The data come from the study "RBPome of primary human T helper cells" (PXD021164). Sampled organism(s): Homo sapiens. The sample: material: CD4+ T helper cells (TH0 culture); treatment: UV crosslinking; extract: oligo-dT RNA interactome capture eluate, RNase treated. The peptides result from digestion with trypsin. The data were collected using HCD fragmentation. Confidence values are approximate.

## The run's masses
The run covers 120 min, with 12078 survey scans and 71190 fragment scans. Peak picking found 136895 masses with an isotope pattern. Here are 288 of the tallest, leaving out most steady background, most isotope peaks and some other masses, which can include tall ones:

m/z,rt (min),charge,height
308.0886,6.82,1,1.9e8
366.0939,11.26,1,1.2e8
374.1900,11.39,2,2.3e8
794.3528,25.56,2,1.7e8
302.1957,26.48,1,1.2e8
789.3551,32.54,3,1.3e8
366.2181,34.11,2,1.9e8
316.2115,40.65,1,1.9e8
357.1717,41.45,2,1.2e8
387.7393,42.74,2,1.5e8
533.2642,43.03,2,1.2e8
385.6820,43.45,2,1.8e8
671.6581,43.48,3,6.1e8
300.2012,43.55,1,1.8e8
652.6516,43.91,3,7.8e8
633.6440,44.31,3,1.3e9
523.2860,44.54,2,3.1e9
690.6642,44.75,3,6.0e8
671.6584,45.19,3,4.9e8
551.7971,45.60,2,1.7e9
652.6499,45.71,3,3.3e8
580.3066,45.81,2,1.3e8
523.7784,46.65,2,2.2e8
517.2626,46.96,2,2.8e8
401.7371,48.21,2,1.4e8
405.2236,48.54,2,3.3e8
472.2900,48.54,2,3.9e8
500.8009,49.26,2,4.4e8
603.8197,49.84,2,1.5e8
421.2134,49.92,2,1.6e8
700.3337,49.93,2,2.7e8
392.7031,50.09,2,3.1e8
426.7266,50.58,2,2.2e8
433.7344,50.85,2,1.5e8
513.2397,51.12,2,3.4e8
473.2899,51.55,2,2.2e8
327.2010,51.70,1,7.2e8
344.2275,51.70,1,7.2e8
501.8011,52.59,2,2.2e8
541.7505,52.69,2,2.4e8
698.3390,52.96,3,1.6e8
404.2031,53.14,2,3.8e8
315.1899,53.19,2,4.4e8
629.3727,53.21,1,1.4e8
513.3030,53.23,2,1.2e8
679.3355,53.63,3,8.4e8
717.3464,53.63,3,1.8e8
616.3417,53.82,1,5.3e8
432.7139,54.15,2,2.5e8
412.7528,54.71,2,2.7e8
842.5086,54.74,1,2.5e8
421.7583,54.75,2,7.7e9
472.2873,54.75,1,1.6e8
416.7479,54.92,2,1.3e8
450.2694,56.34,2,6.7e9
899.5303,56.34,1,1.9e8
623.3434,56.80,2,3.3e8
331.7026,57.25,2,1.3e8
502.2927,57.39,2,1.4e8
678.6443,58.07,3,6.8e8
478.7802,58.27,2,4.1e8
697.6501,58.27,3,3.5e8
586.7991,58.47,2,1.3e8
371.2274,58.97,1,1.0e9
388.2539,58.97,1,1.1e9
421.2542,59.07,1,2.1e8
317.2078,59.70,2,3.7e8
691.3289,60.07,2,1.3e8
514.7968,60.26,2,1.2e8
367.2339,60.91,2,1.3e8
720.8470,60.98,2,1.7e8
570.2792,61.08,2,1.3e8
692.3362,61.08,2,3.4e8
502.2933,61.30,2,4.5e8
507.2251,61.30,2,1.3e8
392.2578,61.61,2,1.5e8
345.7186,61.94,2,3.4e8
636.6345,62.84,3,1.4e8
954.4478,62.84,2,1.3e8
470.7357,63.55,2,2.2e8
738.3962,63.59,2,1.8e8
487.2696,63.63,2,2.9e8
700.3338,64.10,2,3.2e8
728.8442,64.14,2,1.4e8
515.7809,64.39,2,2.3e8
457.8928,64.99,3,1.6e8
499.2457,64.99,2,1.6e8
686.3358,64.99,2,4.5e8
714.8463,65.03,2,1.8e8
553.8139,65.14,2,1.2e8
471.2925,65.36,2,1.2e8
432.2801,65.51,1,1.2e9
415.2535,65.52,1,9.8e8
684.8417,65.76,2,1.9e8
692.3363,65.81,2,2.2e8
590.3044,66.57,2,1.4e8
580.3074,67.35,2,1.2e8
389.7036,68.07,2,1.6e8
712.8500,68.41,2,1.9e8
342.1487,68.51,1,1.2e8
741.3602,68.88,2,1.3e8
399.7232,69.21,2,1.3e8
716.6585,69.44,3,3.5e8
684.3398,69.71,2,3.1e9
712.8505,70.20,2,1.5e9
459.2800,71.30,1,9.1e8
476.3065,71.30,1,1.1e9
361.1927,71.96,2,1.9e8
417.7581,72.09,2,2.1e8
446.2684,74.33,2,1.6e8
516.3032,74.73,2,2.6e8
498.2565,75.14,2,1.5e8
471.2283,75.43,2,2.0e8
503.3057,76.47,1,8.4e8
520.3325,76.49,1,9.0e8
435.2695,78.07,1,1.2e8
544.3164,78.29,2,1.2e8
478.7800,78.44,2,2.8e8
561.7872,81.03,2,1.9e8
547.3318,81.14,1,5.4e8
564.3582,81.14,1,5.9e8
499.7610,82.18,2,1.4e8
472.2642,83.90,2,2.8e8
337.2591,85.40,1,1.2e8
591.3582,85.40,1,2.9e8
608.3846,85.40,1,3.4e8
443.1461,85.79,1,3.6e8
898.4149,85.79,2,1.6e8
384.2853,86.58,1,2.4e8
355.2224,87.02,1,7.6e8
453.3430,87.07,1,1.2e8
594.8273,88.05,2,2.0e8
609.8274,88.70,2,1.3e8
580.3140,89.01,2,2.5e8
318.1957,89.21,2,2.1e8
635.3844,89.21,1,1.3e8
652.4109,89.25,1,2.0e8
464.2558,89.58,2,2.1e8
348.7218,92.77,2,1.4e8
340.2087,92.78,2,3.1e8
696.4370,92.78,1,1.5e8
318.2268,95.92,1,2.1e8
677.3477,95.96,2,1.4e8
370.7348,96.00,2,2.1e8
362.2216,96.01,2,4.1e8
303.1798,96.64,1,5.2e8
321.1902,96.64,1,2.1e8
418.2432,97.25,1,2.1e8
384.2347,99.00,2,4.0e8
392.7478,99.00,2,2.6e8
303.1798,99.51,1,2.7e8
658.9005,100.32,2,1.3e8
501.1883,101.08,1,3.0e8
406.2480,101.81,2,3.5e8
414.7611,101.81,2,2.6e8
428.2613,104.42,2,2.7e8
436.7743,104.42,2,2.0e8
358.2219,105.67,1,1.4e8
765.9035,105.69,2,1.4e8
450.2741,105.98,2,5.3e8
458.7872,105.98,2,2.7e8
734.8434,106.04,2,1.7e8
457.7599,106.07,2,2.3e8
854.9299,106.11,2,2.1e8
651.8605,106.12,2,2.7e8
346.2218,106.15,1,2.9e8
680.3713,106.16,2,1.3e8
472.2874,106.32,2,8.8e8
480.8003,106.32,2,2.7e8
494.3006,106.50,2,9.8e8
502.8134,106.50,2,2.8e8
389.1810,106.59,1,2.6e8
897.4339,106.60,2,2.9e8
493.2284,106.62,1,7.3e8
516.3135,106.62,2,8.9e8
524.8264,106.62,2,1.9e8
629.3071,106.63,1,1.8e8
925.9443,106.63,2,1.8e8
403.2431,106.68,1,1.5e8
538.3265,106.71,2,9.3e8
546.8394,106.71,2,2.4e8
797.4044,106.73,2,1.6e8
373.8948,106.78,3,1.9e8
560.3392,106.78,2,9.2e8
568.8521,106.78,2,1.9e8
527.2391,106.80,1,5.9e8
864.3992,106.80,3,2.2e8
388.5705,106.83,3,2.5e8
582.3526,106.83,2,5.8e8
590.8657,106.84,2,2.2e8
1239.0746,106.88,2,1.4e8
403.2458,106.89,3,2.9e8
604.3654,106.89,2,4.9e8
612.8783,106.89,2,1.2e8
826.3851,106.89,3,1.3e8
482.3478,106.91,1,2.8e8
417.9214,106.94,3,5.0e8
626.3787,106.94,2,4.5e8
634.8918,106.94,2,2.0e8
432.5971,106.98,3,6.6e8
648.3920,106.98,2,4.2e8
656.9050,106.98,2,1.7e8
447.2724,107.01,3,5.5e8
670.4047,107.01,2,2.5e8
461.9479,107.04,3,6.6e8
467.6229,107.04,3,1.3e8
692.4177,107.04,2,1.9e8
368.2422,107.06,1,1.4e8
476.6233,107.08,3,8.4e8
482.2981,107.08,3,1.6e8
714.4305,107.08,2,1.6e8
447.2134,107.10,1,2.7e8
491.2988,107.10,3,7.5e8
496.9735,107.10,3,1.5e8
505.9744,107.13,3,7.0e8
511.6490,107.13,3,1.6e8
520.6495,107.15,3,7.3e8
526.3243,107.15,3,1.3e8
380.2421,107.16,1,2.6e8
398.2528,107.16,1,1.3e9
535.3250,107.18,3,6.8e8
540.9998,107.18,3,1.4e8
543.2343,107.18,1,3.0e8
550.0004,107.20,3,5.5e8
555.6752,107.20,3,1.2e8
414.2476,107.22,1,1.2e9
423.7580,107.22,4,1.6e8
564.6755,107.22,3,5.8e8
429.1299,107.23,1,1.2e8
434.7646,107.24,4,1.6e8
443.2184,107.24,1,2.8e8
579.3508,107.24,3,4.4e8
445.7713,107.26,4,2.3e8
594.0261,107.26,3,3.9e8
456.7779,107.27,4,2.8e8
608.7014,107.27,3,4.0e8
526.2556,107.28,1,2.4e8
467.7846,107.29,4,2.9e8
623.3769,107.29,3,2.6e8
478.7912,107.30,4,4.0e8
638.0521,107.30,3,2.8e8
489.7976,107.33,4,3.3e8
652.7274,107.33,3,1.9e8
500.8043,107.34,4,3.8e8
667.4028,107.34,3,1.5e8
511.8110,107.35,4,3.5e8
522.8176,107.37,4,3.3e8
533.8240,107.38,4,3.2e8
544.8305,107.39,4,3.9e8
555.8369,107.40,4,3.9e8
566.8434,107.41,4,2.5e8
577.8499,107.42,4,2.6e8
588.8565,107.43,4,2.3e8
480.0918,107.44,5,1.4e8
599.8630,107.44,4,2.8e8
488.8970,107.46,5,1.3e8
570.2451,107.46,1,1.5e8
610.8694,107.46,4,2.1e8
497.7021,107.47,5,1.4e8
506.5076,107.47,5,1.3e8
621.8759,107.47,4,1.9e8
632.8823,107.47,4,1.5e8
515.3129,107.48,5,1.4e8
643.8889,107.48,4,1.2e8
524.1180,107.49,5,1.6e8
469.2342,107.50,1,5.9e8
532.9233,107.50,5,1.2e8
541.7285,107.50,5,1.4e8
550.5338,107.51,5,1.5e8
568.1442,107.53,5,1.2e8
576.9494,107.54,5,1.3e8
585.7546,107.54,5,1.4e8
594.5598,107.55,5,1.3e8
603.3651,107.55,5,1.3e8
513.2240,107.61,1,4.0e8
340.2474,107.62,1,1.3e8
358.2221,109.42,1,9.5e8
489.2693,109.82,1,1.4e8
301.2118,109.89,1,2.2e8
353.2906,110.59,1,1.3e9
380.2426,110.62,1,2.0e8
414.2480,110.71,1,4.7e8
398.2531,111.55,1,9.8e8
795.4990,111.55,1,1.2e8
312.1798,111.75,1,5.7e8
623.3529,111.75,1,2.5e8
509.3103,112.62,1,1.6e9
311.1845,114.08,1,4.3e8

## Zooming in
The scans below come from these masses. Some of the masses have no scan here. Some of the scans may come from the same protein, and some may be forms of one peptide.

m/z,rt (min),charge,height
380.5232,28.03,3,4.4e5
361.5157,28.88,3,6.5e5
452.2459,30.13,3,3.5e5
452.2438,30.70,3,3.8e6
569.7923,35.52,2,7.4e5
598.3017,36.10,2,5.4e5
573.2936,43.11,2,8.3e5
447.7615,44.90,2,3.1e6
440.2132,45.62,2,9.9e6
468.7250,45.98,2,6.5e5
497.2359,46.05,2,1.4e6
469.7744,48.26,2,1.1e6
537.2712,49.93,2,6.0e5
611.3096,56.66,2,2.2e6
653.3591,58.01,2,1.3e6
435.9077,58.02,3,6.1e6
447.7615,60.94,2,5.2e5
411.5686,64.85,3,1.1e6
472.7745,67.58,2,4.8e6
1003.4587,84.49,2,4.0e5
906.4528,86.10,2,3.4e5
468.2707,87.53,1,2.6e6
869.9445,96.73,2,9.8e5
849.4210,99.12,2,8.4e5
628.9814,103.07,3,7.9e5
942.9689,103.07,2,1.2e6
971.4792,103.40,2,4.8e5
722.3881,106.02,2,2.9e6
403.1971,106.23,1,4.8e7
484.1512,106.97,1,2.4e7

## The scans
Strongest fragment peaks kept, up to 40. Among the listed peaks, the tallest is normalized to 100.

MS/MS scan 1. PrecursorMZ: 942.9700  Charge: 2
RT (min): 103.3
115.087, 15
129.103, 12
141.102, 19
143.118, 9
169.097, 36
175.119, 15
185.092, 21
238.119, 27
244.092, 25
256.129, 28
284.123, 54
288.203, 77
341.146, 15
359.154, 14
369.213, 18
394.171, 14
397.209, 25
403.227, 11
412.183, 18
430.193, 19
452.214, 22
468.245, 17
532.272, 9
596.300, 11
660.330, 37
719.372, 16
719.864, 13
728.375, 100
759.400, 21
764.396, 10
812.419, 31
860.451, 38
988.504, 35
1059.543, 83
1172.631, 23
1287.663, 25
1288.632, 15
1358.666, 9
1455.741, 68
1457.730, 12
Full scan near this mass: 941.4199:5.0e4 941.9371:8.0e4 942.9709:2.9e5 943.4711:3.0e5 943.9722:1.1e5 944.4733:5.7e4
Top candidate: SSSPAPADIAQTVQEDLR, probability 99%
Source protein: Ras GTPase-activating protein-binding protein 1 (G3BP1, Q13283)
Peaks accounted for:
115.087, 15 none
129.103, 12 none
141.102, 19 int(PA-CO)
143.118, 9 none
169.097, 36 int(PA)
175.119, 15 y1
185.092, 21 int(SP)
238.119, 27 int(SPA-H2O)
244.092, 25 b3-H2O
256.129, 28 int(SPA)
284.123, 54 int(PAD)
288.203, 77 y2
341.146, 15 b4-H2O
359.154, 14 b4
369.213, 18 none
394.171, 14 none
397.209, 25 int(PADI)
403.227, 11 y3
412.183, 18 b5-H2O
430.193, 19 b5
452.214, 22 int(PAPAD)
468.245, 17 int(PADIA)
532.272, 9 y4
596.300, 11 int(PADIAQ)
660.330, 37 y5
719.372, 16 y13-H2O^2
719.864, 13 y13-NH3^2
728.375, 100 y13^2
759.400, 21 y6
764.396, 10 none
812.419, 31 y15^2
860.451, 38 y7
988.504, 35 y8
1059.543, 83 y9
1172.631, 23 y10
1287.663, 25 y11
1288.632, 15 none
1358.666, 9 none
1455.741, 68 y13
1457.730, 12 none

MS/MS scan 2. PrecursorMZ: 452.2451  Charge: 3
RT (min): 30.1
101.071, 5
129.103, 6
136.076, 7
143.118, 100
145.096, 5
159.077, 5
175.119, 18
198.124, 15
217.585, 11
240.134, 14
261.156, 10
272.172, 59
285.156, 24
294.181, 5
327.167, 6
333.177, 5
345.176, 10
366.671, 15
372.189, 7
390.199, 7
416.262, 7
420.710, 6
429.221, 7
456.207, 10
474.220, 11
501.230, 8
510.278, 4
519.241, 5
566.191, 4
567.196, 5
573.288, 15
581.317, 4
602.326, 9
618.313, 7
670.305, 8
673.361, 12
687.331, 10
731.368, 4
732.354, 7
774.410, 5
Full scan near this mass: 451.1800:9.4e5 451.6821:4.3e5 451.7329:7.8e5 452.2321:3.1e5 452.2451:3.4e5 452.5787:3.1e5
Top candidate: QRPQATAE[+57.0215]QIR, probability 40%
Source protein: Ubiquitin-associated protein 2-like (UBAP2L, Q14157), if the peptide is right
Peaks accounted for:
101.071, 5 a1
129.103, 6 none
136.076, 7 none
143.118, 100 none
145.096, 5 none
159.077, 5 none
175.119, 18 y1
198.124, 15 none
217.585, 11 none
240.134, 14 none
261.156, 10 none
272.172, 59 none
285.156, 24 none
294.181, 5 none
327.167, 6 none
333.177, 5 none
345.176, 10 none
366.671, 15 none
372.189, 7 none
390.199, 7 none
416.262, 7 y3
420.710, 6 none
429.221, 7 none
456.207, 10 none
474.220, 11 none
501.230, 8 none
510.278, 4 b4
519.241, 5 none
566.191, 4 none
567.196, 5 none
573.288, 15 none
581.317, 4 b5
602.326, 9 y4
618.313, 7 none
670.305, 8 none
673.361, 12 y5
687.331, 10 none
731.368, 4 none
732.354, 7 none
774.410, 5 y6

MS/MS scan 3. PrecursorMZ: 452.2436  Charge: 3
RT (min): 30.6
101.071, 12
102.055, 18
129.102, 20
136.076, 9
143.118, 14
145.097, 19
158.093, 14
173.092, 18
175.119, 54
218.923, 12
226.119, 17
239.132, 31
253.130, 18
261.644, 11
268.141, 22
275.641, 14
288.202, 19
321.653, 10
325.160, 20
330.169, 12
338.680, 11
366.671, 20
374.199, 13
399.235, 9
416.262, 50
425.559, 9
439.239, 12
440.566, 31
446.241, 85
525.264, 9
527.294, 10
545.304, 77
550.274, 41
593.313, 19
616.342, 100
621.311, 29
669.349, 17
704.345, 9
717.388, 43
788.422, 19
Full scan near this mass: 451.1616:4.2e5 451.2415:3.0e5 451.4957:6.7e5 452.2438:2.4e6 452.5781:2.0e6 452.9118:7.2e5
Top candidate: [+57.0215]-QRPQATAEQIR, probability 30%
Source protein: Ubiquitin-associated protein 2-like (UBAP2L, Q14157), if the peptide is right
Peaks accounted for:
101.071, 12 imm(Q)
102.055, 18 imm(E)
129.102, 20 none
136.076, 9 none
143.118, 14 none
145.097, 19 int(AT-CO)
158.093, 14 a1
173.092, 18 int(AT)
175.119, 54 y1
218.923, 12 none
226.119, 17 int(PQ)
239.132, 31 none
253.130, 18 none
261.644, 11 none
268.141, 22 none
275.641, 14 b4-NH3^2
288.202, 19 y2
321.653, 10 none
325.160, 20 b2-NH3
330.169, 12 none
338.680, 11 none
366.671, 20 none
374.199, 13 none
399.235, 9 y3-NH3
416.262, 50 y3
425.559, 9 none
439.239, 12 b3
440.566, 31 none
446.241, 85 parent-H2O^3
525.264, 9 b9-H2O^2
527.294, 10 y4-H2O
545.304, 77 y4
550.274, 41 b4-NH3
593.313, 19 none
616.342, 100 y5
621.311, 29 b5-NH3
669.349, 17 none
704.345, 9 none
717.388, 43 y6
788.422, 19 y7

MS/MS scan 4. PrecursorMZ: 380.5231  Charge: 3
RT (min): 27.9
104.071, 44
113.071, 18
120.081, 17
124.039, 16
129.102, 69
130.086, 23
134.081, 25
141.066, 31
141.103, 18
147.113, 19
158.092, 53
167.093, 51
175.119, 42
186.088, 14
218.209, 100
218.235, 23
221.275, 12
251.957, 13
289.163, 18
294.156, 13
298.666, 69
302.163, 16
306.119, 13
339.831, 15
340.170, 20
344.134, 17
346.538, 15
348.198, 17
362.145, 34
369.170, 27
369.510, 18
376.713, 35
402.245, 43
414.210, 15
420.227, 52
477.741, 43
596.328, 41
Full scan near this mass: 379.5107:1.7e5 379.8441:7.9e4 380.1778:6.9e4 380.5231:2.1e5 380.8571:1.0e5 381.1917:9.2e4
Top candidate: NADSGVH[+57.0215]LNR, probability 90%
Source protein: Zinc finger CCCH domain-containing protein 14 (ZC3H14, Q6PJT7)
Peaks accounted for:
104.071, 44 none
113.071, 18 none
120.081, 17 none
124.039, 16 none
129.102, 69 none
130.086, 23 none
134.081, 25 none
141.066, 31 none
141.103, 18 none
147.113, 19 none
158.092, 53 a2
167.093, 51 none
175.119, 42 y1
186.088, 14 b2
218.209, 100 none
218.235, 23 none
221.275, 12 none
251.957, 13 none
289.163, 18 y2
294.156, 13 none
298.666, 69 y4^2
302.163, 16 none
306.119, 13 none
339.831, 15 none
340.170, 20 none
344.134, 17 none
346.538, 15 none
348.198, 17 y5^2
362.145, 34 none
369.170, 27 none
369.510, 18 none
376.713, 35 y6^2
402.245, 43 y3
414.210, 15 none
420.227, 52 y7^2
477.741, 43 y8^2
596.328, 41 y4

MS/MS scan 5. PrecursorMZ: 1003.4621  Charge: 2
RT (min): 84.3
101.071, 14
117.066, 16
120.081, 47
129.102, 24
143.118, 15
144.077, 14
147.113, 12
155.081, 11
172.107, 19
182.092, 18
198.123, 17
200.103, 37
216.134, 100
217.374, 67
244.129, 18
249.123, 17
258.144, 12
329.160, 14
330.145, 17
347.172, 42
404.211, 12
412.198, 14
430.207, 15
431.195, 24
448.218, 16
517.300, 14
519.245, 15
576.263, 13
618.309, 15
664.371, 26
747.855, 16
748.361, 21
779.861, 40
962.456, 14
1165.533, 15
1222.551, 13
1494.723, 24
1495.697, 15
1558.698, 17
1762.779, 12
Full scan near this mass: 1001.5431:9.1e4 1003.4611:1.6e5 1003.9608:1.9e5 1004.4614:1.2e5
Top candidate: QAFTPSSTM[+31.9898]MEVFLQEK, probability 20% / QAFTPSSTMM[+31.9898]EVFLQEK, probability 15%
The site of the modification is ambiguous.
Source protein: Ubiquitin-associated protein 2-like (UBAP2L, Q14157), if the peptide is right
Fragments explained for the first candidate:
101.071, 14 a1
117.066, 16 none
120.081, 47 imm(F)
129.102, 24 y1-H2O
143.118, 15 none
144.077, 14 none
147.113, 12 y1
155.081, 11 none
172.107, 19 a2
182.092, 18 b2-H2O
198.123, 17 none
200.103, 37 b2
216.134, 100 none
217.374, 67 none
244.129, 18 none
249.123, 17 int(FT)
258.144, 12 y2-H2O
329.160, 14 b3-H2O
330.145, 17 b3-NH3
347.172, 42 b3
404.211, 12 y3
412.198, 14 none
430.207, 15 b4-H2O
431.195, 24 b4-NH3
448.218, 16 b4
517.300, 14 y4
519.245, 15 none
576.263, 13 none
618.309, 15 none
664.371, 26 y5
747.855, 16 none
748.361, 21 none
779.861, 40 y13^2
962.456, 14 none
1165.533, 15 none
1222.551, 13 none
1494.723, 24 none
1495.697, 15 none
1558.698, 17 y13
1762.779, 12 none

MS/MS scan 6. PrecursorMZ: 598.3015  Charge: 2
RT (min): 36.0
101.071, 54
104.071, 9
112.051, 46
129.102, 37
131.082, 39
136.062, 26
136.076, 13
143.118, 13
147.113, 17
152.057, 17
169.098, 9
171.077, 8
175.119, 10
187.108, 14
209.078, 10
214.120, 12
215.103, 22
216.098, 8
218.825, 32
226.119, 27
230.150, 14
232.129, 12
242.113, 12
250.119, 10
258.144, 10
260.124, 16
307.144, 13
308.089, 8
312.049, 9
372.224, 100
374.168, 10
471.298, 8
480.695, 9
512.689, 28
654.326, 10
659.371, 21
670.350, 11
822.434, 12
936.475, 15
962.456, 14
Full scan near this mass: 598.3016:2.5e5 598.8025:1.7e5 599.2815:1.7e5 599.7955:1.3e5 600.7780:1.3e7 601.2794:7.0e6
Top candidate: [+57.0215]-TTNYSTVPQK, probability 70%
Source protein: Zinc finger CCCH domain-containing protein 14 (ZC3H14, Q6PJT7), if the peptide is right
Peaks accounted for:
101.071, 54 imm(Q)
104.071, 9 none
112.051, 46 none
129.102, 37 y1-H2O
131.082, 39 a1
136.062, 26 none
136.076, 13 imm(Y)
143.118, 13 none
147.113, 17 y1
152.057, 17 none
169.098, 9 none
171.077, 8 none
175.119, 10 none
187.108, 14 none
209.078, 10 none
214.120, 12 none
215.103, 22 none
216.098, 8 none
218.825, 32 none
226.119, 27 none
230.150, 14 none
232.129, 12 a2
242.113, 12 b2-H2O
250.119, 10 none
258.144, 10 y2-NH3
260.124, 16 b2
307.144, 13 none
308.089, 8 none
312.049, 9 none
372.224, 100 y3
374.168, 10 b3
471.298, 8 y4
480.695, 9 none
512.689, 28 none
654.326, 10 none
659.371, 21 y6
670.350, 11 none
822.434, 12 y7
936.475, 15 y8
962.456, 14 none

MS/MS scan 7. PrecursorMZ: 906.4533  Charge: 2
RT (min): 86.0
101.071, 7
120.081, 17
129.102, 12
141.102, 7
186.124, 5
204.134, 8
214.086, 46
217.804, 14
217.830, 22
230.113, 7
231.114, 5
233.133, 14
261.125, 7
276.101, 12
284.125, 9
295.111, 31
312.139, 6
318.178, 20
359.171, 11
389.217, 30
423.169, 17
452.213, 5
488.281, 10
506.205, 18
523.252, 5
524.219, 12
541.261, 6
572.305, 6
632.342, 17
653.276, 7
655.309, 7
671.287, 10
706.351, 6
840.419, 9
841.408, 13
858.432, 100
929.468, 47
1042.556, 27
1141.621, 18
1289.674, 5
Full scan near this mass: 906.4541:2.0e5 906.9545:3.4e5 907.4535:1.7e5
Top candidate: unassigned

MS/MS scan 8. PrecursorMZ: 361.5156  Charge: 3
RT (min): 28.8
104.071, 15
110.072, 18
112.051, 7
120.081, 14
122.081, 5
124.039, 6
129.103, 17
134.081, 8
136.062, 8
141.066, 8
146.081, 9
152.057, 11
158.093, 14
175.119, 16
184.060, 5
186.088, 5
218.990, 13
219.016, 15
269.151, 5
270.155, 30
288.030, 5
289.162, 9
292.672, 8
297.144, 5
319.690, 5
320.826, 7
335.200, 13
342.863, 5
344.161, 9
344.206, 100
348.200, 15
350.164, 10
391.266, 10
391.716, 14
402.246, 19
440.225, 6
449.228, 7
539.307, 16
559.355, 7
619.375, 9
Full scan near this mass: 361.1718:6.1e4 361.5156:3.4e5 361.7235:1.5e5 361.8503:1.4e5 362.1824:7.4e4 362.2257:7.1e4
Compared with scan 4, the neutral mass is about 57.02 Da lighter. Shared peaks include scan 4's b2, y1, y2 and y3. Moved by the same mass, divided by the ion's charge: that scan's y4 to 539.307, y4^2 to 270.155, y5^2 to 319.690, y6^2 to 348.200, y7^2 to 391.716.
Top candidate: NADSGVHLNR, probability 99%
Source protein: Zinc finger CCCH domain-containing protein 14 (ZC3H14, Q6PJT7)
Peaks accounted for:
104.071, 15 none
110.072, 18 imm(H)
112.051, 7 none
120.081, 14 none
122.081, 5 none
124.039, 6 none
129.103, 17 none
134.081, 8 none
136.062, 8 none
141.066, 8 none
146.081, 9 none
152.057, 11 none
158.093, 14 a2
175.119, 16 y1
184.060, 5 none
186.088, 5 b2
218.990, 13 none
219.016, 15 none
269.151, 5 none
270.155, 30 y4^2
288.030, 5 none
289.162, 9 y2
292.672, 8 none
297.144, 5 none
319.690, 5 y5^2
320.826, 7 none
335.200, 13 none
342.863, 5 none
344.161, 9 none
344.206, 100 none
348.200, 15 y6^2
350.164, 10 none
391.266, 10 none
391.716, 14 y7^2
402.246, 19 y3
440.225, 6 y8-H2O^2
449.228, 7 y8^2
539.307, 16 y4
559.355, 7 none
619.375, 9 none

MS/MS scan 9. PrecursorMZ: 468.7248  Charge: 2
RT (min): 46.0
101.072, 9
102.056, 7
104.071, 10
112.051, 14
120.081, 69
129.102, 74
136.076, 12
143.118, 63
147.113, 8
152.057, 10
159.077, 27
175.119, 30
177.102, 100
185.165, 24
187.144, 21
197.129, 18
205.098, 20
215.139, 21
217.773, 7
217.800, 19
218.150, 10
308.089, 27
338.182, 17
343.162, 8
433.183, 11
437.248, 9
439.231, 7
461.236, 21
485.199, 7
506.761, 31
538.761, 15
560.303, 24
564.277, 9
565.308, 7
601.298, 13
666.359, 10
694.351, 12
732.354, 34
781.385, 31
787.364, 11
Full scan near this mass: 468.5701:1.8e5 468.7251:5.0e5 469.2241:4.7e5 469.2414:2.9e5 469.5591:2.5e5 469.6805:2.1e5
Top candidate: GFGDVGE[+57.0215]AK, probability 75%
Source protein: Ubiquitin-associated protein 2-like (UBAP2L, Q14157), if the peptide is right
Peaks accounted for:
101.072, 9 none
102.056, 7 none
104.071, 10 none
112.051, 14 none
120.081, 69 imm(F)
129.102, 74 y1-H2O
136.076, 12 none
143.118, 63 none
147.113, 8 y1
152.057, 10 none
159.077, 27 none
175.119, 30 none
177.102, 100 a2
185.165, 24 none
187.144, 21 none
197.129, 18 none
205.098, 20 b2
215.139, 21 none
217.773, 7 none
217.800, 19 none
218.150, 10 y2
308.089, 27 none
338.182, 17 none
343.162, 8 int(VGE[+57.0215])
433.183, 11 none
437.248, 9 none
439.231, 7 none
461.236, 21 y4
485.199, 7 none
506.761, 31 none
538.761, 15 none
560.303, 24 y5
564.277, 9 none
565.308, 7 none
601.298, 13 none
666.359, 10 none
694.351, 12 none
732.354, 34 y7
781.385, 31 none
787.364, 11 none

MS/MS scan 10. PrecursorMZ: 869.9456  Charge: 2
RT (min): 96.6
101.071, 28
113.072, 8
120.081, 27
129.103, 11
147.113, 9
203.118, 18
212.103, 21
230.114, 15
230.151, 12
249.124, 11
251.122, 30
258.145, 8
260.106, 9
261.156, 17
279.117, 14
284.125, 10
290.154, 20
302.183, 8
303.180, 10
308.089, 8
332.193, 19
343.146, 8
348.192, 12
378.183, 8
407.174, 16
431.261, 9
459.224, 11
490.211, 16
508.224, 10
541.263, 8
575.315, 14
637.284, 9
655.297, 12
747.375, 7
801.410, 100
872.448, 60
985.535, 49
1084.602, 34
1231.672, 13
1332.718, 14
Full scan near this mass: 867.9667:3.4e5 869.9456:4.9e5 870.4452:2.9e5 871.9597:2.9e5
Top candidate: FMQTFVLAPEGSVANK, probability 99%
Source protein: Ras GTPase-activating protein-binding protein 1 (G3BP1, Q13283)
Peaks accounted for:
101.071, 28 imm(Q)
113.072, 8 none
120.081, 27 imm(F)
129.103, 11 y1-H2O
147.113, 9 y1
203.118, 18 none
212.103, 21 int(QT-H2O)
230.114, 15 int(QT)
230.151, 12 none
249.124, 11 int(TF)
251.122, 30 a2
258.145, 8 int(SVA)
260.106, 9 int(MQ)
261.156, 17 y2
279.117, 14 b2
284.125, 10 int(PEG)
290.154, 20 none
302.183, 8 none
303.180, 10 none
308.089, 8 none
332.193, 19 y3
343.146, 8 none
348.192, 12 int(TFV)
378.183, 8 none
407.174, 16 b3
431.261, 9 y4
459.224, 11 none
490.211, 16 b4-H2O
508.224, 10 b4
541.263, 8 int(PEGSVA)
575.315, 14 y6
637.284, 9 b5-H2O
655.297, 12 b5
747.375, 7 none
801.410, 100 y8
872.448, 60 y9
985.535, 49 y10
1084.602, 34 y11
1231.672, 13 y12
1332.718, 14 y13

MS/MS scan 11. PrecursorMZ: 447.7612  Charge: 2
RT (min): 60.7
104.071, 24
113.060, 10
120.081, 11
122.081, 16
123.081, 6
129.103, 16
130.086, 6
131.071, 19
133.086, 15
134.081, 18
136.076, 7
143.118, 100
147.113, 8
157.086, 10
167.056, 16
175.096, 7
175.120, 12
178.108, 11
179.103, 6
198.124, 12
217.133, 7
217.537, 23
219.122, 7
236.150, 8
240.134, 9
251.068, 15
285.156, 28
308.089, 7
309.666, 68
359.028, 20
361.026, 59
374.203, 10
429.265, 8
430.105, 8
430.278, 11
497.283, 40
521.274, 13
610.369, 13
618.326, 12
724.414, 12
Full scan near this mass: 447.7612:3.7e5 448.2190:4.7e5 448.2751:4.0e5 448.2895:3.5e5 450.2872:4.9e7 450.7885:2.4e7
Top candidate: [+57.0215]-INIPPQR, probability 85%
Source protein: Ras GTPase-activating protein-binding protein 1 (G3BP1, Q13283)
Peaks accounted for:
104.071, 24 none
113.060, 10 none
120.081, 11 none
122.081, 16 none
123.081, 6 none
129.103, 16 none
130.086, 6 none
131.071, 19 none
133.086, 15 none
134.081, 18 none
136.076, 7 none
143.118, 100 a1
147.113, 8 none
157.086, 10 none
167.056, 16 none
175.096, 7 none
175.120, 12 y1
178.108, 11 none
179.103, 6 none
198.124, 12 none
217.133, 7 none
217.537, 23 none
219.122, 7 none
236.150, 8 none
240.134, 9 none
251.068, 15 none
285.156, 28 b2
308.089, 7 none
309.666, 68 none
359.028, 20 none
361.026, 59 none
374.203, 10 none
429.265, 8 none
430.105, 8 none
430.278, 11 none
497.283, 40 y4
521.274, 13 none
610.369, 13 y5
618.326, 12 none
724.414, 12 y6

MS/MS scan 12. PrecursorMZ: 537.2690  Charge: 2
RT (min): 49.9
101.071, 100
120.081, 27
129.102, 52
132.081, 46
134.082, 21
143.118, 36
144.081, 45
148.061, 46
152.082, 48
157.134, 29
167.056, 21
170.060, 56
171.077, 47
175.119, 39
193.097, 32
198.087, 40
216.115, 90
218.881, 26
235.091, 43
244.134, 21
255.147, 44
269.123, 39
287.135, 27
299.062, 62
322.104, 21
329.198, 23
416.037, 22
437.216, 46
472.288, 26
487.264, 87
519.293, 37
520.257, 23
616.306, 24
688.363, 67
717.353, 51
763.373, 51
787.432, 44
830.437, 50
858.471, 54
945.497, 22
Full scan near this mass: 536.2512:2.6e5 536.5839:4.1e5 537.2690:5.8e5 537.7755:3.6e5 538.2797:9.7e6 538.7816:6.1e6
Top candidate: [+57.0215]-WIRPQTSE, probability 40%
Source protein: Zinc finger CCCH domain-containing protein 14 (ZC3H14, Q6PJT7), if the peptide is right
Peaks accounted for:
101.071, 100 imm(Q)
120.081, 27 none
129.102, 52 none
132.081, 46 none
134.082, 21 none
143.118, 36 none
144.081, 45 none
148.061, 46 y1
152.082, 48 none
157.134, 29 none
167.056, 21 none
170.060, 56 none
171.077, 47 none
175.119, 39 none
193.097, 32 none
198.087, 40 none
216.115, 90 a1
218.881, 26 none
235.091, 43 y2
244.134, 21 none
255.147, 44 none
269.123, 39 none
287.135, 27 none
299.062, 62 none
322.104, 21 none
329.198, 23 a2
416.037, 22 none
437.216, 46 none
472.288, 26 none
487.264, 87 none
519.293, 37 none
520.257, 23 none
616.306, 24 none
688.363, 67 none
717.353, 51 y6
763.373, 51 none
787.432, 44 none
830.437, 50 y7
858.471, 54 none
945.497, 22 none

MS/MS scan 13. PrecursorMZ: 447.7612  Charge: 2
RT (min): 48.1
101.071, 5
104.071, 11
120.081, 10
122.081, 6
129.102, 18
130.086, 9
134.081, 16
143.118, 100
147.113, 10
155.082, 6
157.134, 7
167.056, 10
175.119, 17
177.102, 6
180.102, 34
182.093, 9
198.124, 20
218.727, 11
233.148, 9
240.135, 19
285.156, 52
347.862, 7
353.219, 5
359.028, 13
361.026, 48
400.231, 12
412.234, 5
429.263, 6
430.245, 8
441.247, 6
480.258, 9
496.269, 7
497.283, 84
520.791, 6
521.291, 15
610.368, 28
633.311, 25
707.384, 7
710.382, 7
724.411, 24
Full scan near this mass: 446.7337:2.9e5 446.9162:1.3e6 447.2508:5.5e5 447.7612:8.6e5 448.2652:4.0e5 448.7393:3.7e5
The same precursor as scan 11, but 13 min earlier. Recurring here: scan 11's b2, y1, y4, y5 and y6.
Top candidate: [+57.0215]-INIPPQR, probability 85%
Source protein: Ras GTPase-activating protein-binding protein 1 (G3BP1, Q13283)
Peaks accounted for:
101.071, 5 imm(Q)
104.071, 11 none
120.081, 10 none
122.081, 6 none
129.102, 18 none
130.086, 9 none
134.081, 16 none
143.118, 100 a1
147.113, 10 none
155.082, 6 none
157.134, 7 none
167.056, 10 none
175.119, 17 y1
177.102, 6 none
180.102, 34 none
182.093, 9 none
198.124, 20 none
218.727, 11 none
233.148, 9 none
240.135, 19 none
285.156, 52 b2
347.862, 7 none
353.219, 5 none
359.028, 13 none
361.026, 48 none
400.231, 12 y3
412.234, 5 none
429.263, 6 none
430.245, 8 none
441.247, 6 none
480.258, 9 y4-NH3
496.269, 7 none
497.283, 84 y4
520.791, 6 none
521.291, 15 none
610.368, 28 y5
633.311, 25 none
707.384, 7 y6-NH3
710.382, 7 none
724.411, 24 y6

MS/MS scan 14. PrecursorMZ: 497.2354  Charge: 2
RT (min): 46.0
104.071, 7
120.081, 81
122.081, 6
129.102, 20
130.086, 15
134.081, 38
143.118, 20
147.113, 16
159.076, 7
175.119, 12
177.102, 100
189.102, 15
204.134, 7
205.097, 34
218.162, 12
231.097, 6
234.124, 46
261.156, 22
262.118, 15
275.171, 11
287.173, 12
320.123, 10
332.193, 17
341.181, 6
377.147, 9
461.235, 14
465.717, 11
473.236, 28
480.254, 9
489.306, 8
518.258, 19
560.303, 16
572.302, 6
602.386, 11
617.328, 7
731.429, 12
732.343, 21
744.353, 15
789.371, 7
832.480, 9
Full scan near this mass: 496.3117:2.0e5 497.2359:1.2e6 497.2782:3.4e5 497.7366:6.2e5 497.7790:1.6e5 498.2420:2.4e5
Top candidate: GFGDVGEAKGG, probability 99%
Source protein: Ubiquitin-associated protein 2-like (UBAP2L, Q14157)
Peaks accounted for:
104.071, 7 none
120.081, 81 imm(F)
122.081, 6 none
129.102, 20 none
130.086, 15 none
134.081, 38 none
143.118, 20 none
147.113, 16 none
159.076, 7 none
175.119, 12 none
177.102, 100 a2
189.102, 15 none
204.134, 7 none
205.097, 34 b2
218.162, 12 none
231.097, 6 none
234.124, 46 a3
261.156, 22 y3
262.118, 15 b3
275.171, 11 none
287.173, 12 none
320.123, 10 int(FGD)
332.193, 17 y4
341.181, 6 none
377.147, 9 b4
461.235, 14 y5
465.717, 11 none
473.236, 28 none
480.254, 9 none
489.306, 8 none
518.258, 19 y6
560.303, 16 none
572.302, 6 none
602.386, 11 none
617.328, 7 y7
731.429, 12 none
732.343, 21 y8
744.353, 15 none
789.371, 7 y9
832.480, 9 none

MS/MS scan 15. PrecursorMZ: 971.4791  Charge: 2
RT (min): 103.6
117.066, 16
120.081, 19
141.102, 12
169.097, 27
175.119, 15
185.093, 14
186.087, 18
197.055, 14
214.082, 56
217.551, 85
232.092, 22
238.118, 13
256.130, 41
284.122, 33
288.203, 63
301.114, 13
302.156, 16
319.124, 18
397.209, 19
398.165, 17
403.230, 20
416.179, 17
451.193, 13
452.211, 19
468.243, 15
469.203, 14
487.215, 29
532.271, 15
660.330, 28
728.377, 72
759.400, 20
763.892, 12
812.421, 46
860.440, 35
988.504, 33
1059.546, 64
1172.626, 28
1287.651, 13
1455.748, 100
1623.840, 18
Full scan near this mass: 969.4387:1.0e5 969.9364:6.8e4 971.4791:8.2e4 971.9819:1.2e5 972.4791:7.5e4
Compared with scan 1, this peptide measures about 57.02 Da heavier. Shared peaks include scan 1's y7, y8, y9, y10, y11, y13, y13^2 and y15^2. Moved by the same mass: scan 1's b4 to 416.179, b5 to 487.215.
Top candidate: [+57.0215]-SSSPAPADIAQTVQEDLR, probability 70%
Source protein: Ras GTPase-activating protein-binding protein 1 (G3BP1, Q13283), if the peptide is right
Peaks accounted for:
117.066, 16 a1
120.081, 19 none
141.102, 12 int(PA-CO)
169.097, 27 int(PA)
175.119, 15 y1
185.093, 14 int(SP)
186.087, 18 none
197.055, 14 none
214.082, 56 b2-H2O
217.551, 85 none
232.092, 22 b2
238.118, 13 int(SPA-H2O)
256.130, 41 int(SPA)
284.122, 33 int(PAD)
288.203, 63 y2
301.114, 13 b3-H2O
302.156, 16 none
319.124, 18 b3
397.209, 19 int(PADI)
398.165, 17 b4-H2O
403.230, 20 y3
416.179, 17 b4
451.193, 13 none
452.211, 19 int(PAPAD)
468.243, 15 int(PADIA)
469.203, 14 b5-H2O
487.215, 29 b5
532.271, 15 y4
660.330, 28 y5
728.377, 72 y13^2
759.400, 20 y6
763.892, 12 y14^2
812.421, 46 y15^2
860.440, 35 y7
988.504, 33 y8
1059.546, 64 y9
1172.626, 28 y10
1287.651, 13 y11
1455.748, 100 y13
1623.840, 18 y15

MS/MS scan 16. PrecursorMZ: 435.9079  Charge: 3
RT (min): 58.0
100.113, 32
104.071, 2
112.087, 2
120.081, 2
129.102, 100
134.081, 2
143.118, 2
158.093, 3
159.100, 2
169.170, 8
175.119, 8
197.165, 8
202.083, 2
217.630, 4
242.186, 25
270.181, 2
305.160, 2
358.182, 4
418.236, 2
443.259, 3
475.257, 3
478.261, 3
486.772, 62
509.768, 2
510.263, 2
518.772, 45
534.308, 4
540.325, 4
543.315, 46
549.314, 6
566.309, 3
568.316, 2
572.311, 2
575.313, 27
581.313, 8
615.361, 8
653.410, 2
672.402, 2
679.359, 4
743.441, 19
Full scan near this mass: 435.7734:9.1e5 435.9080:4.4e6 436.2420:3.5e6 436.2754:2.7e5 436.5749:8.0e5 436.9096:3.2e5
Top candidate: [+57.0215]-VLSNRPIM[+15.9949]FR, probability 85%
Source protein: Ras GTPase-activating protein-binding protein 1 (G3BP1, Q13283)
Peaks accounted for:
100.113, 32 none
104.071, 2 none
112.087, 2 imm(R-NH3)
120.081, 2 imm(F)
129.102, 100 a1
134.081, 2 none
143.118, 2 none
158.093, 3 y1-NH3
159.100, 2 none
169.170, 8 none
175.119, 8 y1
197.165, 8 none
202.083, 2 int(SN)
217.630, 4 none
242.186, 25 a2
270.181, 2 b2
305.160, 2 y2-NH3
358.182, 4 int(SNR)
418.236, 2 y6^2
443.259, 3 y7-CH4SO^2
475.257, 3 y7^2
478.261, 3 none
486.772, 62 y8-CH4SO^2
509.768, 2 y8-H2O^2
510.263, 2 y8-NH3^2
518.772, 45 y8^2
534.308, 4 none
540.325, 4 none
543.315, 46 y9-CH4SO^2
549.314, 6 none
566.309, 3 b9^2
568.316, 2 none
572.311, 2 none
575.313, 27 y9^2
581.313, 8 none
615.361, 8 y5-CH4SO
653.410, 2 none
672.402, 2 none
679.359, 4 y5
743.441, 19 none

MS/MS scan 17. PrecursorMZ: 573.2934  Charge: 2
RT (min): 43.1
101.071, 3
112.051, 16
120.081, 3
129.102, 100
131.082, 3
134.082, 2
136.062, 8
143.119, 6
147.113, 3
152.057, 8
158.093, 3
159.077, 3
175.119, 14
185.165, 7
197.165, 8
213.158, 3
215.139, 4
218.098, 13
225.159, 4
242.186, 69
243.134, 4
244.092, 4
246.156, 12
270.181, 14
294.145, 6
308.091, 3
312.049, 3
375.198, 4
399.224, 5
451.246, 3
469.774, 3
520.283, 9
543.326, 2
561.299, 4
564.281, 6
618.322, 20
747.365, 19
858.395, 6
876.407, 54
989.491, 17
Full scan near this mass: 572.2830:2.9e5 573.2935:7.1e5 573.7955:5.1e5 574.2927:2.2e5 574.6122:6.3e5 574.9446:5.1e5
Top candidate: [+57.0215]-VLEEGSVEAR, probability 85%
Source protein: Coiled-coil domain-containing protein 124 (CCDC124, Q96CT7)
Peaks accounted for:
101.071, 3 none
112.051, 16 none
120.081, 3 none
129.102, 100 a1
131.082, 3 none
134.082, 2 none
136.062, 8 none
143.119, 6 none
147.113, 3 none
152.057, 8 none
158.093, 3 y1-NH3
159.077, 3 none
175.119, 14 y1
185.165, 7 none
197.165, 8 none
213.158, 3 none
215.139, 4 int(LE-CO)
218.098, 13 none
225.159, 4 none
242.186, 69 a2
243.134, 4 int(LE)
244.092, 4 none
246.156, 12 y2
270.181, 14 b2
294.145, 6 none
308.091, 3 none
312.049, 3 none
375.198, 4 y3
399.224, 5 b3
451.246, 3 none
469.774, 3 none
520.283, 9 none
543.326, 2 none
561.299, 4 y5
564.281, 6 none
618.322, 20 y6
747.365, 19 y7
858.395, 6 y8-H2O
876.407, 54 y8
989.491, 17 y9

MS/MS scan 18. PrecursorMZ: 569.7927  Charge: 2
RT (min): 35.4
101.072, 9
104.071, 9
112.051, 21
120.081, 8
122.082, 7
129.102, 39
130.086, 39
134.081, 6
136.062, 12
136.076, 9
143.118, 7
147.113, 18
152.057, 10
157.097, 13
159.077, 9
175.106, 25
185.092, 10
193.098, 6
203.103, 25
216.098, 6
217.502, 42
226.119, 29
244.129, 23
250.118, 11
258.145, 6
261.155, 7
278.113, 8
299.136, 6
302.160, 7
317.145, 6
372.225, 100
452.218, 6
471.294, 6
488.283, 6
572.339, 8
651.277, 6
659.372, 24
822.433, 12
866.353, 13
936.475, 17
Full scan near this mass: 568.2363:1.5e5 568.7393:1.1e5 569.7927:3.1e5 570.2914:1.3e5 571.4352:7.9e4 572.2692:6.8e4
Top candidate: TTNYSTVPQK, probability 99%
Source protein: Zinc finger CCCH domain-containing protein 14 (ZC3H14, Q6PJT7)
Peaks accounted for:
101.072, 9 imm(Q)
104.071, 9 none
112.051, 21 none
120.081, 8 none
122.082, 7 none
129.102, 39 y1-H2O
130.086, 39 y1-NH3
134.081, 6 none
136.062, 12 none
136.076, 9 imm(Y)
143.118, 7 none
147.113, 18 y1
152.057, 10 none
157.097, 13 none
159.077, 9 none
175.106, 25 a2
185.092, 10 b2-H2O
193.098, 6 none
203.103, 25 b2
216.098, 6 int(TN)
217.502, 42 none
226.119, 29 int(PQ)
244.129, 23 none
250.118, 11 int(NY-CO)
258.145, 6 y2-NH3
261.155, 7 none
278.113, 8 int(NY)
299.136, 6 b3-H2O
302.160, 7 none
317.145, 6 b3
372.225, 100 y3
452.218, 6 none
471.294, 6 y4
488.283, 6 none
572.339, 8 y5
651.277, 6 none
659.372, 24 y6
822.433, 12 y7
866.353, 13 none
936.475, 17 y8

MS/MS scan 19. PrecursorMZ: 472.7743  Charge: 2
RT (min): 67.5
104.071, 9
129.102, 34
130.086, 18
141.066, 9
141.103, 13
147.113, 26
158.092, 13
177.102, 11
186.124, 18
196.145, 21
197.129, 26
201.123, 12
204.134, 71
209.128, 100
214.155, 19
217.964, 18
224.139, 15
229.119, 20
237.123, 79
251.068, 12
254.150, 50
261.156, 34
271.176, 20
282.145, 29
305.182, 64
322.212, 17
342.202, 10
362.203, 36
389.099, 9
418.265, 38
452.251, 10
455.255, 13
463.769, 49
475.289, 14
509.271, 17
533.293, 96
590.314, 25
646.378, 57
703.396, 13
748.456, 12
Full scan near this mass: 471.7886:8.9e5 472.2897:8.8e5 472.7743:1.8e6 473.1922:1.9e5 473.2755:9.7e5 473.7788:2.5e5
Top candidate: [+57.0215]-QLIDITGK, probability 40% / QLID[+57.0215]ITGK, probability 30%
The site of the modification is ambiguous.
Source protein: Ubiquitin-associated protein 2-like (UBAP2L, Q14157), if the peptide is right
Fragments explained for the first candidate:
104.071, 9 none
129.102, 34 y1-H2O
130.086, 18 y1-NH3
141.066, 9 none
141.103, 13 none
147.113, 26 y1
158.092, 13 a1
177.102, 11 none
186.124, 18 y2-H2O
196.145, 21 none
197.129, 26 none
201.123, 12 y4-NH3^2
204.134, 71 y2
209.128, 100 none
214.155, 19 none
217.964, 18 none
224.139, 15 none
229.119, 20 int(ID)
237.123, 79 none
251.068, 12 none
254.150, 50 none
261.156, 34 none
271.176, 20 a2
282.145, 29 b2-NH3
305.182, 64 y3
322.212, 17 none
342.202, 10 int(LID)
362.203, 36 none
389.099, 9 none
418.265, 38 y4
452.251, 10 none
455.255, 13 none
463.769, 49 parent-H2O^2
475.289, 14 none
509.271, 17 b4-H2O
533.293, 96 y5
590.314, 25 none
646.378, 57 y6
703.396, 13 none
748.456, 12 none

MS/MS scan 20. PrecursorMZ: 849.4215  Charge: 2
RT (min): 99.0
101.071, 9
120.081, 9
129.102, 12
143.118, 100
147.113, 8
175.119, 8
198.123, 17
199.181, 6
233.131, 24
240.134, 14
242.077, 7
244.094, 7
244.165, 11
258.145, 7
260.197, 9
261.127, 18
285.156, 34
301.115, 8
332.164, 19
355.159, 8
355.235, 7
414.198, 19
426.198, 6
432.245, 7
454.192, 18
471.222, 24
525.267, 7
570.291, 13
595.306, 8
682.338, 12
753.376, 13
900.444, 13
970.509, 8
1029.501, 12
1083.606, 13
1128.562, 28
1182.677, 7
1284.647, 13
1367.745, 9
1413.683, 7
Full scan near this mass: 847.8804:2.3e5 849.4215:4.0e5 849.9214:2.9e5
Top candidate: [+57.0215]-LNEGVVEFASYGDLK, probability 70%
Source protein: Serine/arginine-rich splicing factor 5 (SRSF5, Q13243), if the peptide is right
Peaks accounted for:
101.071, 9 none
120.081, 9 imm(F)
129.102, 12 y1-H2O
143.118, 100 a1
147.113, 8 y1
175.119, 8 none
198.123, 17 none
199.181, 6 none
233.131, 24 none
240.134, 14 none
242.077, 7 none
244.094, 7 int(NE)
244.165, 11 none
258.145, 7 none
260.197, 9 y2
261.127, 18 none
285.156, 34 b2
301.115, 8 int(NEG)
332.164, 19 none
355.159, 8 none
355.235, 7 none
414.198, 19 b3
426.198, 6 none
432.245, 7 y4
454.192, 18 b4-NH3
471.222, 24 b4
525.267, 7 none
570.291, 13 b5
595.306, 8 y5
682.338, 12 y6
753.376, 13 y7
900.444, 13 y8
970.509, 8 none
1029.501, 12 none
1083.606, 13 none
1128.562, 28 y10
1182.677, 7 none
1284.647, 13 y12
1367.745, 9 none
1413.683, 7 y13

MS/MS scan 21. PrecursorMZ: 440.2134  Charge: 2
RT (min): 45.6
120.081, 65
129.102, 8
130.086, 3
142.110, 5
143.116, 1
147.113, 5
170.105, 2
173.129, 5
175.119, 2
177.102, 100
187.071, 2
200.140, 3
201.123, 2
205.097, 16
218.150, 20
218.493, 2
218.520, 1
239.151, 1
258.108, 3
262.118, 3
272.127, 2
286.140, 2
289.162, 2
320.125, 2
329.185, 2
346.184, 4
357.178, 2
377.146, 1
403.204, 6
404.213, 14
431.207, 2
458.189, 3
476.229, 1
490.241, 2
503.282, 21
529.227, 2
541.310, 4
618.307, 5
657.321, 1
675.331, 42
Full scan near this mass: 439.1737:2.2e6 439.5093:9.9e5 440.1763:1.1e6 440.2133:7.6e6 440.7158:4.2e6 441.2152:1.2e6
Against scan 14, the neutral mass is about 114.04 Da lighter. Shared peaks include scan 14's b2, b3 and b4. Moved by the same mass: scan 14's y3 to 147.113 (y1 here), y4 to 218.150 (y2 here), y6 to 404.213 (y4 here), y7 to 503.282 (y5 here), y8 to 618.307 (y6 here).
Top candidate: GFGDVGEAK, probability 99%
Source protein: Ubiquitin-associated protein 2-like (UBAP2L, Q14157)
Peaks accounted for:
120.081, 65 imm(F)
129.102, 8 y1-H2O
130.086, 3 y1-NH3
142.110, 5 none
143.116, 1 none
147.113, 5 y1
170.105, 2 none
173.129, 5 none
175.119, 2 none
177.102, 100 a2
187.071, 2 int(GE)
200.140, 3 y2-H2O
201.123, 2 y2-NH3
205.097, 16 b2
218.150, 20 y2
218.493, 2 none
218.520, 1 none
239.151, 1 none
258.108, 3 int(GEA)
262.118, 3 b3
272.127, 2 none
286.140, 2 int(VGE)
289.162, 2 none
320.125, 2 int(FGD)
329.185, 2 y3-H2O
346.184, 4 none
357.178, 2 int(VGEA)
377.146, 1 b4
403.204, 6 none
404.213, 14 y4
431.207, 2 parent-H2O^2
458.189, 3 none
476.229, 1 none
490.241, 2 none
503.282, 21 y5
529.227, 2 none
541.310, 4 none
618.307, 5 y6
657.321, 1 y7-H2O
675.331, 42 y7

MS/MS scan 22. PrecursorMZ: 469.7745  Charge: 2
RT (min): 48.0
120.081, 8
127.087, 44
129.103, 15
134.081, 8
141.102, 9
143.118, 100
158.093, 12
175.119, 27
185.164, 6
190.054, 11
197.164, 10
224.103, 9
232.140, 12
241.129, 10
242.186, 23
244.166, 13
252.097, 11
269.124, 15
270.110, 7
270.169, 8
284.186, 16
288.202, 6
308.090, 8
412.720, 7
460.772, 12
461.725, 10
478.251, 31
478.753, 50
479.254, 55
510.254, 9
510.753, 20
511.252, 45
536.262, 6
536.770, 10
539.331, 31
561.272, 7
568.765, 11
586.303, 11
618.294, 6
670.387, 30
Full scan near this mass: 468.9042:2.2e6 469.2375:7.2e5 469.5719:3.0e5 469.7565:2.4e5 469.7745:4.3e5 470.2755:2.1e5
Top candidate: unassigned

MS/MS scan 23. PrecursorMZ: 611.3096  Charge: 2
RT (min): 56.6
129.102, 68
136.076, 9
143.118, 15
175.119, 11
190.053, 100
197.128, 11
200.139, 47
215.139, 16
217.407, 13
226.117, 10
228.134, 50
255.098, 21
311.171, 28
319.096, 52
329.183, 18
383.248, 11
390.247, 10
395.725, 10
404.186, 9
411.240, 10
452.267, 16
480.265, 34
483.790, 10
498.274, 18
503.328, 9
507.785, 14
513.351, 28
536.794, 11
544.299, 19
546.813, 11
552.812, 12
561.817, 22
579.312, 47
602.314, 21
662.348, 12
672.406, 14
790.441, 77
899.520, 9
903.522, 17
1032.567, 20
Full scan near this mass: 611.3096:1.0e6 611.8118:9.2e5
Top candidate: [+42.0106]-M[+15.9949]EIGTEISRK, probability 99%
Source protein: Zinc finger CCCH domain-containing protein 14 (ZC3H14, Q6PJT7)
Peaks accounted for:
129.102, 68 y1-H2O
136.076, 9 none
143.118, 15 none
175.119, 11 none
190.053, 100 b1
197.128, 11 none
200.139, 47 none
215.139, 16 none
217.407, 13 none
226.117, 10 none
228.134, 50 none
255.098, 21 b2-CH4SO
311.171, 28 none
319.096, 52 b2
329.183, 18 none
383.248, 11 none
390.247, 10 y3
395.725, 10 y7^2
404.186, 9 a3
411.240, 10 none
452.267, 16 y8^2
480.265, 34 none
483.790, 10 none
498.274, 18 none
503.328, 9 y4
507.785, 14 y9-H2O^2
513.351, 28 none
536.794, 11 none
544.299, 19 none
546.813, 11 none
552.812, 12 none
561.817, 22 none
579.312, 47 parent-CH4SO^2
602.314, 21 none
662.348, 12 none
672.406, 14 none
790.441, 77 y7
899.520, 9 none
903.522, 17 y8
1032.567, 20 y9

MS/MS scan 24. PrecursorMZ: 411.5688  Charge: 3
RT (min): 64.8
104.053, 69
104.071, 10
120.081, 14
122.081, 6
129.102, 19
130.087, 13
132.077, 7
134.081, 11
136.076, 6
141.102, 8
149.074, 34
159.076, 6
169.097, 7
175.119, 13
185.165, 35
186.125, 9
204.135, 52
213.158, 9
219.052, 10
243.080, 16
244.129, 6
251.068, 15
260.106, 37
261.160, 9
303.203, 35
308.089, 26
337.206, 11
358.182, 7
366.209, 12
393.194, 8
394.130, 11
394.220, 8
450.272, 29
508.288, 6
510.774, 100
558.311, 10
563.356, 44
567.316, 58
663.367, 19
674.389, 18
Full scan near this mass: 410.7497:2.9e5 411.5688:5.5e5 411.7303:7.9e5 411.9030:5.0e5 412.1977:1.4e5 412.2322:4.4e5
Top candidate: VLSNRPIMFR, probability 90%
Source protein: Ras GTPase-activating protein-binding protein 1 (G3BP1, Q13283)
Peaks accounted for:
104.053, 69 imm(M)
104.071, 10 none
120.081, 14 imm(F)
122.081, 6 none
129.102, 19 none
130.087, 13 none
132.077, 7 none
134.081, 11 none
136.076, 6 none
141.102, 8 none
149.074, 34 none
159.076, 6 none
169.097, 7 none
175.119, 13 y1
185.165, 35 a2
186.125, 9 none
204.135, 52 none
213.158, 9 b2
219.052, 10 none
243.080, 16 none
244.129, 6 none
251.068, 15 none
260.106, 37 none
261.160, 9 none
303.203, 35 none
308.089, 26 none
337.206, 11 none
358.182, 7 int(SNR)
366.209, 12 none
393.194, 8 none
394.130, 11 none
394.220, 8 none
450.272, 29 none
508.288, 6 none
510.774, 100 y8^2
558.311, 10 y9-H2O^2
563.356, 44 none
567.316, 58 y9^2
663.367, 19 y5
674.389, 18 none

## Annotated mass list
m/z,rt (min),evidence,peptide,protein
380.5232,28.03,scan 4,NADSGVH[+57.0215]LNR,ZC3H14
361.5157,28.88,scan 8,NADSGVHLNR,ZC3H14
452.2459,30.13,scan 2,QRPQATAE[+57.0215]QIR (only a guess),"UBAP2L, if the peptide is right"
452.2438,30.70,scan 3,[+57.0215]-QRPQATAEQIR (only a guess),"UBAP2L, if the peptide is right"
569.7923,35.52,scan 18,TTNYSTVPQK,ZC3H14
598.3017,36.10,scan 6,[+57.0215]-TTNYSTVPQK (uncertain),"ZC3H14, if the peptide is right"
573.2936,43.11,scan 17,[+57.0215]-VLEEGSVEAR,CCDC124
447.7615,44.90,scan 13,[+57.0215]-INIPPQR,G3BP1
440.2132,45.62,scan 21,GFGDVGEAK,UBAP2L
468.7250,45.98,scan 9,GFGDVGE[+57.0215]AK (uncertain),"UBAP2L, if the peptide is right"
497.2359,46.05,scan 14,GFGDVGEAKGG,UBAP2L
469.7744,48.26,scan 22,unknown,-
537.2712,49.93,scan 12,[+57.0215]-WIRPQTSE (only a guess),"ZC3H14, if the peptide is right"
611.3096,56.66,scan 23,[+42.0106]-M[+15.9949]EIGTEISRK,ZC3H14
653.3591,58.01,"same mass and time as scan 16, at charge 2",[+57.0215]-VLSNRPIM[+15.9949]FR,G3BP1
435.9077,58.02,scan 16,[+57.0215]-VLSNRPIM[+15.9949]FR,G3BP1
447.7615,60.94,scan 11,[+57.0215]-INIPPQR,G3BP1
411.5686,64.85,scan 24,VLSNRPIMFR,G3BP1
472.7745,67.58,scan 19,[+57.0215]-QLIDITGK (only a guess),"UBAP2L, if the peptide is right"
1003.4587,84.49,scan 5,QAFTPSSTM[+31.9898]MEVFLQEK (only a guess),"UBAP2L, if the peptide is right"
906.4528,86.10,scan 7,unknown,-
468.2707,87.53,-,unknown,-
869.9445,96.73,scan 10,FMQTFVLAPEGSVANK,G3BP1
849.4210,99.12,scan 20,[+57.0215]-LNEGVVEFASYGDLK (uncertain),"SRSF5, if the peptide is right"
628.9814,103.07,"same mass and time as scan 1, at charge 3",SSSPAPADIAQTVQEDLR,G3BP1
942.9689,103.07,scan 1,SSSPAPADIAQTVQEDLR,G3BP1
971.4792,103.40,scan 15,[+57.0215]-SSSPAPADIAQTVQEDLR (uncertain),"G3BP1, if the peptide is right"
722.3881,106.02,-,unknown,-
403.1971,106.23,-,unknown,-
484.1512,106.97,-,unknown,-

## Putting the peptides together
- Scans 1, 10, 11, 13, 16 and 24: 4 peptides of Ras GTPase-activating protein-binding protein 1 (G3BP1, Q13283). These scans cover residues 108-123, 230-247, 308-314 and 394-403 of its 466 residues. Scan 15 may belong here too.
- Scans 4, 8, 18 and 23: 3 peptides of Zinc finger CCCH domain-containing protein 14 (ZC3H14, Q6PJT7). These scans cover residues 1-10, 222-231 and 369-378 of its 736 residues. Scans 6 and 12 may belong here too.
- Scans 14 and 21: 2 peptides of Ubiquitin-associated protein 2-like (UBAP2L, Q14157). These scans cover residues 345-355 of its 1087 residues. Scans 2, 3, 5, 9 and 19 may belong here too.